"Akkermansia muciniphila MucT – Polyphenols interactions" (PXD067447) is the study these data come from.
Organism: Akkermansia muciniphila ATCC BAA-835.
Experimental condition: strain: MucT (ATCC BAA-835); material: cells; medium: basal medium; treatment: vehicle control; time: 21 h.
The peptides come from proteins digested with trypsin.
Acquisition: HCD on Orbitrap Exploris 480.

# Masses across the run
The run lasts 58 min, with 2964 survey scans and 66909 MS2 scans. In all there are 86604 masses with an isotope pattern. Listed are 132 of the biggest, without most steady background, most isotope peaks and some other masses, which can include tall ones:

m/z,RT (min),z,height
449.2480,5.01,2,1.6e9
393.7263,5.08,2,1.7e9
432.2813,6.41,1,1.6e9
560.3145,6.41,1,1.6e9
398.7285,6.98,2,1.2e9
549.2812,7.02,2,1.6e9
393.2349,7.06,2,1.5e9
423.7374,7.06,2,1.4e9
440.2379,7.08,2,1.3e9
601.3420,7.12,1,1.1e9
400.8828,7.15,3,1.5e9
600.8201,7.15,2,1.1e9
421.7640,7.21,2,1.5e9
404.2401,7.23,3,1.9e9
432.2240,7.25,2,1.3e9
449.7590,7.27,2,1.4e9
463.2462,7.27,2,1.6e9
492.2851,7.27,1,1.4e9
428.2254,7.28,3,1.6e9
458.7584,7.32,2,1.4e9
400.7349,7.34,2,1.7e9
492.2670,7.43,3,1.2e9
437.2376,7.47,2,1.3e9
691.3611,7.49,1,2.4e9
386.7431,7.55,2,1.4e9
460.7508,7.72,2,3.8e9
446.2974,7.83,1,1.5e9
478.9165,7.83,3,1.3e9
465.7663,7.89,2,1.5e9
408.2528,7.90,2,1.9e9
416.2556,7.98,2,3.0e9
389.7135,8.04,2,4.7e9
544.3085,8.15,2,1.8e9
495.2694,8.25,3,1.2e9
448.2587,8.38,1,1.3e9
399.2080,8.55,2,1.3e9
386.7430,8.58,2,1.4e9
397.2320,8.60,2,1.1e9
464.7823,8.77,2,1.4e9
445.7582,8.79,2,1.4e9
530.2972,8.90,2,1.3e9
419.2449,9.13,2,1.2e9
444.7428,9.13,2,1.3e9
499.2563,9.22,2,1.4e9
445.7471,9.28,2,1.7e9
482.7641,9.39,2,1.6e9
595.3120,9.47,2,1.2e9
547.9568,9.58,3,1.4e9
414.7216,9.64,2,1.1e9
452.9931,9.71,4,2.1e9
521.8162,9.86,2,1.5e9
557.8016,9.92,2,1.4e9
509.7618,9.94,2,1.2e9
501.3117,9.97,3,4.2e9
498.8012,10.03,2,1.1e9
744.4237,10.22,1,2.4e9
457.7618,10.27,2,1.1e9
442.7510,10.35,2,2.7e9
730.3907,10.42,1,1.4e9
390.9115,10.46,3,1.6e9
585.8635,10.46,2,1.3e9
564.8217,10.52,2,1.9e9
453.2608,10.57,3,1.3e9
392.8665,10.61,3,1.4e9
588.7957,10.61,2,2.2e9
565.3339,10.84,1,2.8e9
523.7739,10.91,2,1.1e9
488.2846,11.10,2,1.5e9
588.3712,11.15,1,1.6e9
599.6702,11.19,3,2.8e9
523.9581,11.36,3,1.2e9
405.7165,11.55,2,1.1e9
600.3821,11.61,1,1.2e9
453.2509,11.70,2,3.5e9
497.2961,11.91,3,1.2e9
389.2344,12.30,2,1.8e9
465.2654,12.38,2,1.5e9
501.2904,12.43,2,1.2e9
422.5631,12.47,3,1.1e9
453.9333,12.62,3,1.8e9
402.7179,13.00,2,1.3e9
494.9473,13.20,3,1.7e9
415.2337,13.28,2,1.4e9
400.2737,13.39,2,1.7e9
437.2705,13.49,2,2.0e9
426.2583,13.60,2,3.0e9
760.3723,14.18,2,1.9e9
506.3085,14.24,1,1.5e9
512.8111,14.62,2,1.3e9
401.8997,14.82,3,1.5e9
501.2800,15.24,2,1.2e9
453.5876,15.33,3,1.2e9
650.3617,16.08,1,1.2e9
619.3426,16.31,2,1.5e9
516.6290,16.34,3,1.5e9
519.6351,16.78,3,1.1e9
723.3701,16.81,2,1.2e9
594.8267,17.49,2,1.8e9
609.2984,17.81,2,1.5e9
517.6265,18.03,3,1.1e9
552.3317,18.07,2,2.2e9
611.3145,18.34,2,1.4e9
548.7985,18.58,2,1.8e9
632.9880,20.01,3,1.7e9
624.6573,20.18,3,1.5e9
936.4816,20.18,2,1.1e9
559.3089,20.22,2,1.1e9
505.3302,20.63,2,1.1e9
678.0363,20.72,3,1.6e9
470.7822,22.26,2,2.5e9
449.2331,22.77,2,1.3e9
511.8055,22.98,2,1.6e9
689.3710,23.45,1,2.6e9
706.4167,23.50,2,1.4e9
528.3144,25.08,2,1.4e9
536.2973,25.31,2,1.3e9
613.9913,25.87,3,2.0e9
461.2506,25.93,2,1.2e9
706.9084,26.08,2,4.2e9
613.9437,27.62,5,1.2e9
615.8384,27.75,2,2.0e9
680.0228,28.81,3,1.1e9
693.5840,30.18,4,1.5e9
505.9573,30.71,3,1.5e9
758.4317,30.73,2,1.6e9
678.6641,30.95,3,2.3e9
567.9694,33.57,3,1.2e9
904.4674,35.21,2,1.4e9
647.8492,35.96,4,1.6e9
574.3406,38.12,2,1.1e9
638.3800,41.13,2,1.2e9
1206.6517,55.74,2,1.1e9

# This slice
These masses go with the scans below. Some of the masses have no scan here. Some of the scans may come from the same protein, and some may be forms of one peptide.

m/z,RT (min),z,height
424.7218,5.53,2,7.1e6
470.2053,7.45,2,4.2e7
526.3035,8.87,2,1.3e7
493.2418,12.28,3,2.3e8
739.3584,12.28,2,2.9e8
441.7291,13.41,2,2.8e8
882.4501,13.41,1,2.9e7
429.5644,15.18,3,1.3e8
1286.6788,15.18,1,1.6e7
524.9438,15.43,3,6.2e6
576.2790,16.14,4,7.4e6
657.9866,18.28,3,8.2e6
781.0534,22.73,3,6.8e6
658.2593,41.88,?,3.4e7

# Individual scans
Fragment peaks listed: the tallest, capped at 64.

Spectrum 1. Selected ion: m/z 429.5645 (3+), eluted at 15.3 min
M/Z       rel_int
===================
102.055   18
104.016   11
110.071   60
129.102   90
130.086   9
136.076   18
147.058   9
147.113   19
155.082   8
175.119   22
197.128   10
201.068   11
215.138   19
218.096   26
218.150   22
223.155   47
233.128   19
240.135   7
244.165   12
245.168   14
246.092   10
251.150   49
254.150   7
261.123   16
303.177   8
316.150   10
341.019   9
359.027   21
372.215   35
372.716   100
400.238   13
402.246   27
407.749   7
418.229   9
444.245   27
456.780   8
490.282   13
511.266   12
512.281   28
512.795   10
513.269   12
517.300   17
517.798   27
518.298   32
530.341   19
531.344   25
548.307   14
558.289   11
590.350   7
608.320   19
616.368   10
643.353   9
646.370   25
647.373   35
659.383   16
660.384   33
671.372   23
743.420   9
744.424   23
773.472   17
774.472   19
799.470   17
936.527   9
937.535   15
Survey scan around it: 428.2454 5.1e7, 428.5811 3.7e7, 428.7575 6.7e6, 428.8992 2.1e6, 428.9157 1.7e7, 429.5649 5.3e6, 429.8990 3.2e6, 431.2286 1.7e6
Labelled peaks: 102.06 is imm(E), 129.10 is y1-H2O, 130.09 is y1-NH3, 147.11 is y1, 218.10 is a2, 218.15 is y2, 246.09 is b2, 400.24 is y7++, 444.25 is y4, 456.78 is y8++, 558.29 is y5, 608.32 is y10++, 671.37 is y6, 799.47 is y7
Plausible peptides: {"AC[Propionamide]EIKLNPEAK": "90%"}

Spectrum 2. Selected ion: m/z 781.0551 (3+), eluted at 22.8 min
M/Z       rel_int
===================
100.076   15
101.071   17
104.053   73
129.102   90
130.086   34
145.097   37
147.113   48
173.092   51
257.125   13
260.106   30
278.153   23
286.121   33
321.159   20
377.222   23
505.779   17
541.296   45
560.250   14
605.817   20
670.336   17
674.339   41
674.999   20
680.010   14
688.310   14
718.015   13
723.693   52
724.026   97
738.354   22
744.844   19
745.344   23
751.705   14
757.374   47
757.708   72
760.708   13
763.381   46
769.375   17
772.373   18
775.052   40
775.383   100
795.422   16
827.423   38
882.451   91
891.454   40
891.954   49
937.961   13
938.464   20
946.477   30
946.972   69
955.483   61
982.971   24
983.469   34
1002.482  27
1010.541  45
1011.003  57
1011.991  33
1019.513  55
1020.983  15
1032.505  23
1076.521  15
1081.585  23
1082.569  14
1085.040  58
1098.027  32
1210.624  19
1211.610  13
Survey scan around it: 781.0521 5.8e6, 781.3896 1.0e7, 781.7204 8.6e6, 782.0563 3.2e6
Labelled peaks: 101.07 is imm(Q), 104.05 is imm(M), 129.10 is y1-H2O, 130.09 is y1-NH3, 145.10 is a2, 147.11 is y1, 173.09 is b2, 257.13 is int. QQ, 260.11 is int. MQ, 278.15 is y2, 286.12 is b3-H2O, 377.22 is y3, 505.78 is y8++, 541.30 is y9++, 560.25 is b5, 605.82 is y10++, 670.34 is y11++, 680.01 is y16+++, 688.31 is b6, 723.69 is y17+++, 724.03 is y17+++ 13C, 757.37 is y18+++, 757.71 is y18+++ 13C, 763.38 is y12++, 775.05 is parent-H2O+++, 775.38 is parent-NH3+++, 795.42 is y6, 827.42 is y13++, 882.45 is y7, 891.45 is y14++, 891.95 is y14++ 13C, 946.48 is y15-H2O++, 946.97 is y15-NH3++, 955.48 is y15++, 982.97 is b16++, 983.47 is b16++ 13C, 1002.48 is b8, 1010.54 is y8, 1011.00 is y16-NH3++, 1019.51 is y16++, 1032.51 is b17++, 1076.52 is y17-NH3++, 1081.59 is y9, 1085.04 is y17++, 1098.03 is b18++, 1210.62 is y10
Plausible peptides: {"ATMQQQKWEEAKSFRDVMK": "99%"}

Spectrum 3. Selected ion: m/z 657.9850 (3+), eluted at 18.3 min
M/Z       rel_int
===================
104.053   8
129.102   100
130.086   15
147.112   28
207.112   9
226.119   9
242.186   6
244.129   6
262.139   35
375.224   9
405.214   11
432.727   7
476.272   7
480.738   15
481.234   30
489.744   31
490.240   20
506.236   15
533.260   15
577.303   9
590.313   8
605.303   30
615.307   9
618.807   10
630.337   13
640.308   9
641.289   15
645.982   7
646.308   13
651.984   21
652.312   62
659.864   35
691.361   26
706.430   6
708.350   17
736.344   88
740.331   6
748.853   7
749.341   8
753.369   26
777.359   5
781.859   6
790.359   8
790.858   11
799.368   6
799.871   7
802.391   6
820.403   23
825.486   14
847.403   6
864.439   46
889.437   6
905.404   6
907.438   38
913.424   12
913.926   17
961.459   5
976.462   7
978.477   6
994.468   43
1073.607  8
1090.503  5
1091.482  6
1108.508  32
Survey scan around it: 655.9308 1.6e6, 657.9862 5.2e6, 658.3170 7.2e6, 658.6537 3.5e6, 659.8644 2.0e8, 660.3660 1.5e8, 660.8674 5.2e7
Labelled peaks: 104.05 is imm(M), 129.10 is y1-H2O, 130.09 is y1-NH3, 147.11 is y1, 207.11 is a2, 244.13 is y2-H2O, 262.14 is y2, 375.22 is y3, 432.73 is b7++, 476.27 is y4, 480.74 is b8-H2O++, 481.23 is b8-NH3++, 489.74 is b8++, 506.24 is b4, 533.26 is b9++, 590.31 is y5, 605.30 is b5, 618.81 is y11++, 651.98 is parent-H2O+++, 652.31 is parent-NH3+++, 691.36 is y6, 708.35 is a6, 736.34 is b6, 740.33 is b13-NH3++, 790.36 is b14-H2O++, 790.86 is b14-NH3++, 799.37 is b14++, 799.87 is b14++ 13C, 802.39 is y7-H2O, 820.40 is y7, 864.44 is b7, 907.44 is y8, 913.42 is b16++, 913.93 is b16++ 13C, 961.46 is b8-NH3, 976.46 is y9-H2O, 978.48 is b8, 994.47 is y9, 1090.50 is y10-H2O, 1091.48 is y10-NH3, 1108.51 is y10
Plausible peptides: {"SFRDVMKNSSETNTLDK": "99%"}

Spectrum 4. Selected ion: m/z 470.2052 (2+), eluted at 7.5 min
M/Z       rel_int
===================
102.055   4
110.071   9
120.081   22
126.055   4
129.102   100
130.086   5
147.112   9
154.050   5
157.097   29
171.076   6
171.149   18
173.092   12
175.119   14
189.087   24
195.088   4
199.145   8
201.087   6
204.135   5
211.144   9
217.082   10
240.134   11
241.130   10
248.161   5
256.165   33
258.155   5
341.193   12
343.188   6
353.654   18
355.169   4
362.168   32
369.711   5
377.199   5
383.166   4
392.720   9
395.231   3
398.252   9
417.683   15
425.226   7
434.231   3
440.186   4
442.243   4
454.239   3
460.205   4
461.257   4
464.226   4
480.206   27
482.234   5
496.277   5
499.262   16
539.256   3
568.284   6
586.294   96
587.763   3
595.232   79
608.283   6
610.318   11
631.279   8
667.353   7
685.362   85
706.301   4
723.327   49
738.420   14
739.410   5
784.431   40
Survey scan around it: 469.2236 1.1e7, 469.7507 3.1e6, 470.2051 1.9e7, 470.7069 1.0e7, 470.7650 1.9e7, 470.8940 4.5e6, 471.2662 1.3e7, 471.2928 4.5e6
Labelled peaks: 102.06 is imm(E), 175.12 is y1, 189.09 is a2, 217.08 is b2, 353.65 is y6-NH3++, 362.17 is y6++, 377.20 is y3, 417.68 is y7-H2O++, 460.21 is b4, 480.21 is y4, 595.23 is y5, 706.30 is y6-NH3, 723.33 is y6
Plausible peptides: {"SEKDCMAR": "99%"}

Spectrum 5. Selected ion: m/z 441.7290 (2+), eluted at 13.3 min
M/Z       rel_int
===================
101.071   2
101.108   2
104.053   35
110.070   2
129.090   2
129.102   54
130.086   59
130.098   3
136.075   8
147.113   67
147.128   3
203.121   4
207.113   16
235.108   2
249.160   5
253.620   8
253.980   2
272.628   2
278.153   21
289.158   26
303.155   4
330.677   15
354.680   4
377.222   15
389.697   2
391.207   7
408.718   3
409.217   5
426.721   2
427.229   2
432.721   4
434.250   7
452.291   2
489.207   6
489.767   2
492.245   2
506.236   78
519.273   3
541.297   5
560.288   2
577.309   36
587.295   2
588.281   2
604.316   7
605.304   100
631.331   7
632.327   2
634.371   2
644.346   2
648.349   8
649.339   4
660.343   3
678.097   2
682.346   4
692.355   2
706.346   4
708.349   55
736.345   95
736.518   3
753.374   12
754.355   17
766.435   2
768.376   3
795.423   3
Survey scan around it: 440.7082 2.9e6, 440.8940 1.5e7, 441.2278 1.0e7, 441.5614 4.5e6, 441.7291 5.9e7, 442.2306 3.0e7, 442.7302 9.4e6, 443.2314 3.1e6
Relative to scan 3, this peptide measures about 1089.49 Da lighter. Recurring here: scan 3's b4, b5, b6 and y1.
Labelled peaks: 101.11 is imm(K), 104.05 is imm(M), 129.10 is y1-H2O, 130.09 is y1-NH3, 147.11 is y1, 207.11 is a2, 235.11 is b2, 253.62 is b4++, 278.15 is y2, 303.16 is b5++, 377.22 is y3, 389.70 is y6-NH3++, 391.21 is b3, 432.72 is parent-H2O++, 489.21 is b4-NH3, 492.25 is y4, 506.24 is b4, 577.31 is a5, 587.30 is b5-H2O, 588.28 is b5-NH3, 605.30 is b5, 648.35 is y5, 708.35 is a6, 736.35 is b6, 795.42 is y6
Plausible peptides: {"SFRDVMK": "99%"}

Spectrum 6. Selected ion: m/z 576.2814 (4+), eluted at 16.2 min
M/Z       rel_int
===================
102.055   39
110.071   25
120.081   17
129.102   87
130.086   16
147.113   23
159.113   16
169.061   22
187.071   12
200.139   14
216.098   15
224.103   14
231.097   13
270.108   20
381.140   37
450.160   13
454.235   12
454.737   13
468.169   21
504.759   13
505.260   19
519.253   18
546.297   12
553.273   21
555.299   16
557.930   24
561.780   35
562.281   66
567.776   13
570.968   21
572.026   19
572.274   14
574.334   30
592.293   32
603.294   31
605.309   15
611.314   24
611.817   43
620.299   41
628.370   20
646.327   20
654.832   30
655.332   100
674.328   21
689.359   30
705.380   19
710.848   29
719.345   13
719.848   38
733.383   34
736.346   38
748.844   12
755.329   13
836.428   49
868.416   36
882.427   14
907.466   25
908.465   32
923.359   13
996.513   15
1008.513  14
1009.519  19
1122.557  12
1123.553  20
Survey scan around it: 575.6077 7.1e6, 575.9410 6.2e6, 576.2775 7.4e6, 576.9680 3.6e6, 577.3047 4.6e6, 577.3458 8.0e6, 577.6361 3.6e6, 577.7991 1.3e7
Relative to scan 3, this peptide measures about 330.16 Da heavier. The peaks in common include that scan's b5, b6 and y1. Moved by the same mass: scan 3's y2 to 592.29 (y5 here), y3 to 705.38 (y6 here).
Labelled peaks: 102.06 is imm(E), 120.08 is imm(F), 129.10 is y1-H2O, 130.09 is y1-NH3, 147.11 is y1, 567.78 is b10-H2O++, 572.03 is parent-NH3++++, 572.27 is parent-NH3++++ 13C, 592.29 is y5, 605.31 is b5, 705.38 is y6, 719.35 is b19+++, 719.85 is y13++, 736.35 is b6, 748.84 is b13++
Plausible peptides: {"SFRDVMKNSSETNTLDKSDK": "90%"}
Further peaks fit a co-eluting peptide: EGTESVNTAFDARAEK/3 at m/z 575.61, with 187.07 is b2, 574.33 is y5, 689.36 is y6, 836.43 is y7, 907.47 is y8, 1008.51 is y9, 1122.56 is y10

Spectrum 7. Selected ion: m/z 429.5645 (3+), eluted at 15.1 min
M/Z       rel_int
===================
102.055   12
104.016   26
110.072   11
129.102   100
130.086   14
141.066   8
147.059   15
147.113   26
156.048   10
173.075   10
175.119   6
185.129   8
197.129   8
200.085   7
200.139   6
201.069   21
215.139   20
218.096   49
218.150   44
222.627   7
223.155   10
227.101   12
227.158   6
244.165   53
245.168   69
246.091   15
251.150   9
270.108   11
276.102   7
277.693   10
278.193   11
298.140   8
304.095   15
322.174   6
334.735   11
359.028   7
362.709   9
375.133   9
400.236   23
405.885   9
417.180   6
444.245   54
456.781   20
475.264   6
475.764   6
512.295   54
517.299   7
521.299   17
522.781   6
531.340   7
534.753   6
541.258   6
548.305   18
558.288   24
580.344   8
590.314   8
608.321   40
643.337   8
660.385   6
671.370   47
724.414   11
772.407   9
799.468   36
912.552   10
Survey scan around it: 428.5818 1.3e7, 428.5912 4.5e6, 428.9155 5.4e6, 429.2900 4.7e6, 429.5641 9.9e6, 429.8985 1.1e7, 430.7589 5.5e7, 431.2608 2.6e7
The same precursor as scan 1 and at about the same time. Shared peaks include scan 1's y2, y4, y5, y6, y7, y7++, y8++ and y10++.
Labelled peaks: 102.06 is imm(E), 129.10 is y1-H2O, 130.09 is y1-NH3, 147.11 is y1, 200.14 is y2-H2O, 218.10 is a2, 218.15 is y2, 222.63 is y4++, 227.10 is int. PE, 246.09 is b2, 276.10 is int. C[Propionamide]E-CO, 298.14 is int. PEA, 304.10 is int. C[Propionamide]E, 375.13 is b3, 400.24 is y7++, 405.89 is y10+++, 417.18 is int. C[Propionamide]EI, 444.25 is y4, 456.78 is y8++, 512.30 is y9-H2O++, 521.30 is y9++, 541.26 is y5-NH3, 558.29 is y5, 608.32 is y10++, 671.37 is y6, 799.47 is y7, 912.55 is y8
Plausible peptides: {"AC[Propionamide]EIKLNPEAK": "90%"}

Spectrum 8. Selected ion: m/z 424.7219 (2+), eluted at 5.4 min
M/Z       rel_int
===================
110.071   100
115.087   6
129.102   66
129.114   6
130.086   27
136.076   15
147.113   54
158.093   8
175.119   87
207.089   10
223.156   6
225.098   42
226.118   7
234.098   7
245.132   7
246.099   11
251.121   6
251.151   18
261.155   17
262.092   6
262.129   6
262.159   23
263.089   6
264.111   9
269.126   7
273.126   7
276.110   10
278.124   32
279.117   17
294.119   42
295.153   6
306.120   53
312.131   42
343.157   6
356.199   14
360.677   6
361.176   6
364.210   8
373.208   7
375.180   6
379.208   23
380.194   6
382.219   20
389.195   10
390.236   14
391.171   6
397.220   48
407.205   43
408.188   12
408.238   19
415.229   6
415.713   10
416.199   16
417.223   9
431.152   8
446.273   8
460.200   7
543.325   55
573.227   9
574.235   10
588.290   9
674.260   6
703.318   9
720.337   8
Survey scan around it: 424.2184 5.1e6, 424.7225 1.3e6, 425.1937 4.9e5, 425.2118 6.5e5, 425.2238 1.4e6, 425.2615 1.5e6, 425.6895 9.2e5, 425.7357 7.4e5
Labelled peaks: 110.07 is imm(H), 129.10 is y1-H2O, 130.09 is y1-NH3, 147.11 is y1, 269.13 is int. PGN, 278.12 is a3, 306.12 is b3, 343.16 is b7-NH3++, 397.22 is int. PGNK, 415.71 is parent-H2O++, 446.27 is y4, 460.20 is b5, 543.33 is y5, 574.24 is b6
Plausible peptides: {"[Gln->pyro-Glu]-QGHPGNKK": "75%"}

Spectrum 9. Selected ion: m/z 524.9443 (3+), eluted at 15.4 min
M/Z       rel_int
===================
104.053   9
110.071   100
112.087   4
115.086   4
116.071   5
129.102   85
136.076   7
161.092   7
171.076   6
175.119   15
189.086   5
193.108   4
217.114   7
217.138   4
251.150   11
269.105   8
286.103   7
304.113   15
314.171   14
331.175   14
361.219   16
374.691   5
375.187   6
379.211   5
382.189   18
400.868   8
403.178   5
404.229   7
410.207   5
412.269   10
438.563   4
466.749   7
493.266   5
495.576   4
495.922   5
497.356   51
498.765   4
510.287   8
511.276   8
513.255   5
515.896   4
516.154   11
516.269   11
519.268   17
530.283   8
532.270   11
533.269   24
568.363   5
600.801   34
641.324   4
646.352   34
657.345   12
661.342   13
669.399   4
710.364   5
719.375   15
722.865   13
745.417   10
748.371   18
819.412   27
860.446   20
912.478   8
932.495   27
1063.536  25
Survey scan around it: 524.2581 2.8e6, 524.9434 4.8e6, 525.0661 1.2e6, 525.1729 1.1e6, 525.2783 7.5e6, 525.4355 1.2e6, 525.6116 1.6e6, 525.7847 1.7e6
Labelled peaks: 104.05 is imm(M), 110.07 is imm(H), 112.09 is imm(R-NH3), 136.08 is imm(Y), 175.12 is y1, 251.15 is int. LH, 269.11 is int. HM, 331.18 is y5++, 361.22 is y3, 374.69 is y6++, 382.19 is int. MLH, 400.87 is y10+++, 410.21 is y7++, 438.56 is y11+++, 466.75 is y8++, 493.27 is b4-NH3, 510.29 is b4, 516.27 is b9-H2O++, 519.27 is parent-NH3+++, 532.27 is y9++, 600.80 is y10++, 641.32 is b5, 657.35 is y11++, 661.34 is y5, 722.87 is y12++, 748.37 is y6, 819.41 is y7, 912.48 is b8, 932.50 is y8, 1063.54 is y9
Plausible peptides: {"KMLHMLASHYVSR": "99%"}

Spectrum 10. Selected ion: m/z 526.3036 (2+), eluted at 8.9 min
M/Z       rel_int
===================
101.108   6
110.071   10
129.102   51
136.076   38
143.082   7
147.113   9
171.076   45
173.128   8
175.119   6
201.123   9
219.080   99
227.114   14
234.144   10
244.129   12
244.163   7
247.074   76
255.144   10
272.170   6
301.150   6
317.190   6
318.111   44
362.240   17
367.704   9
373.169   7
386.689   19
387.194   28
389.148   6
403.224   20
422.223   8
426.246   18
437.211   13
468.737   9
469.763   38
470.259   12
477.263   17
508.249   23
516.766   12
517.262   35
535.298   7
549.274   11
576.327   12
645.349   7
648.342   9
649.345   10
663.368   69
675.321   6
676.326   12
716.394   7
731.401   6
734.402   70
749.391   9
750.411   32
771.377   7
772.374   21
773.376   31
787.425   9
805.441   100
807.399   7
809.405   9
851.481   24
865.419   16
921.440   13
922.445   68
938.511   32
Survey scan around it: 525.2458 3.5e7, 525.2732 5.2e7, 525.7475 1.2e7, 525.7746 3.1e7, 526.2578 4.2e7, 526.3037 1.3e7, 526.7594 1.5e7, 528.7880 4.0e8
Labelled peaks: 101.11 is imm(K), 129.10 is y1-H2O, 147.11 is y1, 173.13 is a2, 201.12 is b2, 234.14 is y2, 422.22 is y4, 426.25 is y8++, 469.76 is y9++, 851.48 is y8, 938.51 is y9
Plausible peptides: {"ISTSKLTSSK": "90%"}
Further peaks fit a co-eluting peptide: KGDTVYNPR/2 at m/z 525.27, with 175.12 is y1, 272.17 is y2, 301.15 is b3, 549.27 is y4, 648.34 is y5, 749.39 is y6, 921.44 is y8

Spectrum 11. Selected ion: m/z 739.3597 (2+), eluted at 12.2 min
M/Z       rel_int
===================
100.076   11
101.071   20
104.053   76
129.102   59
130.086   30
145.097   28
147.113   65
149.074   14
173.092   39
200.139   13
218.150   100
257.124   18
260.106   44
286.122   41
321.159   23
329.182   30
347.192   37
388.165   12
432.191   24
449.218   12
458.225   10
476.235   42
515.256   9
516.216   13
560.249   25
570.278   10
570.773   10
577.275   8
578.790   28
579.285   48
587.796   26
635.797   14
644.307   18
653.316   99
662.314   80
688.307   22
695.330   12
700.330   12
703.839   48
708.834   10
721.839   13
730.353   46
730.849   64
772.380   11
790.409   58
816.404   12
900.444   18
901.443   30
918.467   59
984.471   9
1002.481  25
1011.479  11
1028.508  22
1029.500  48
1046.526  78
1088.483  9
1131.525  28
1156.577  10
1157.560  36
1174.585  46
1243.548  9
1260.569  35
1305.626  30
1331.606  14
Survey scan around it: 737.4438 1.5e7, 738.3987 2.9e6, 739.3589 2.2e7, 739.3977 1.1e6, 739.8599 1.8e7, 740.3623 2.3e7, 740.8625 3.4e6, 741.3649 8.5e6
Compared with scan 2, the neutral mass is about 863.44 Da lighter. The peaks in common include scan 2's b2, b5, b6, b8 and y1. Shifted by that mass, divided by the ion's charge: scan 2's y9 to 218.15 (y2 here), y10 to 347.19 (y3 here), y16++ to 587.80 (y9++ here), y17++ to 653.32 (y10++ here).
Labelled peaks: 101.07 is imm(Q), 104.05 is imm(M), 129.10 is y1-H2O, 130.09 is y1-NH3, 145.10 is a2, 147.11 is y1, 173.09 is b2, 200.14 is y2-H2O, 218.15 is y2, 257.12 is int. QQ, 260.11 is int. MQ, 286.12 is b3-H2O, 329.18 is y3-H2O, 347.19 is y3, 388.17 is int. MQQ, 432.19 is b4, 458.23 is y4-H2O, 476.24 is y4, 515.26 is y8-NH3++, 560.25 is b5, 578.79 is y9-H2O++, 579.29 is y9-NH3++, 587.80 is y9++, 644.31 is y5-H2O, 653.32 is y10++, 662.31 is y5, 688.31 is b6, 695.33 is y11-NH3++, 703.84 is y11++, 730.35 is parent-H2O++, 730.85 is parent-NH3++, 790.41 is y6, 816.40 is b7, 901.44 is y7-NH3, 918.47 is y7, 984.47 is b8-H2O, 1002.48 is b8, 1028.51 is y8-H2O, 1029.50 is y8-NH3, 1046.53 is y8, 1131.53 is b9, 1156.58 is y9-H2O, 1157.56 is y9-NH3, 1174.59 is y9, 1243.55 is b10-NH3, 1260.57 is b10, 1305.63 is y10, 1331.61 is b11
Plausible peptides: {"ATMQQQKWEEAK": "99%"}

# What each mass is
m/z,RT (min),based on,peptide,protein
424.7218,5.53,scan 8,[Gln->pyro-Glu]-QGHPGNKK (uncertain),"Tetratricopeptide repeat protein (B2UKZ2), if the peptide is right"
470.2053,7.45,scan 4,SEKDCMAR,Tetratricopeptide repeat protein (B2UKZ2)
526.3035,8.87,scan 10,ISTSKLTSSK,Tetratricopeptide repeat protein (B2UKZ2)
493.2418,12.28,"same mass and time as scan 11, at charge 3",ATMQQQKWEEAK,Tetratricopeptide repeat protein (B2UKZ2)
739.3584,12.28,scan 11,ATMQQQKWEEAK,Tetratricopeptide repeat protein (B2UKZ2)
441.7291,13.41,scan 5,SFRDVMK,Tetratricopeptide repeat protein (B2UKZ2)
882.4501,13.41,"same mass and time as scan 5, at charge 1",SFRDVMK,Tetratricopeptide repeat protein (B2UKZ2)
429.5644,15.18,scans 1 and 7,AC[Propionamide]EIKLNPEAK,Tetratricopeptide repeat protein (B2UKZ2)
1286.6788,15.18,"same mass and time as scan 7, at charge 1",AC[Propionamide]EIKLNPEAK,Tetratricopeptide repeat protein (B2UKZ2)
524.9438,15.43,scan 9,KMLHMLASHYVSR,Tetratricopeptide repeat protein (B2UKZ2)
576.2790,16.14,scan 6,SFRDVMKNSSETNTLDKSDK,Tetratricopeptide repeat protein (B2UKZ2)
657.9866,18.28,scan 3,SFRDVMKNSSETNTLDK,Tetratricopeptide repeat protein (B2UKZ2)
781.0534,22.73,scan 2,ATMQQQKWEEAKSFRDVMK,Tetratricopeptide repeat protein (B2UKZ2)
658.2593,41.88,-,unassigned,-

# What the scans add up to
- Scans 1, 2, 3, 4, 5, 6, 7, 9, 10 and 11: 9 peptides of Tetratricopeptide repeat protein (Amuc_1443, B2UKZ2). These scans cover residues 56-66, 76-85, 141-153 and 179-218 of its 460 residues. Scan 8 may belong here too.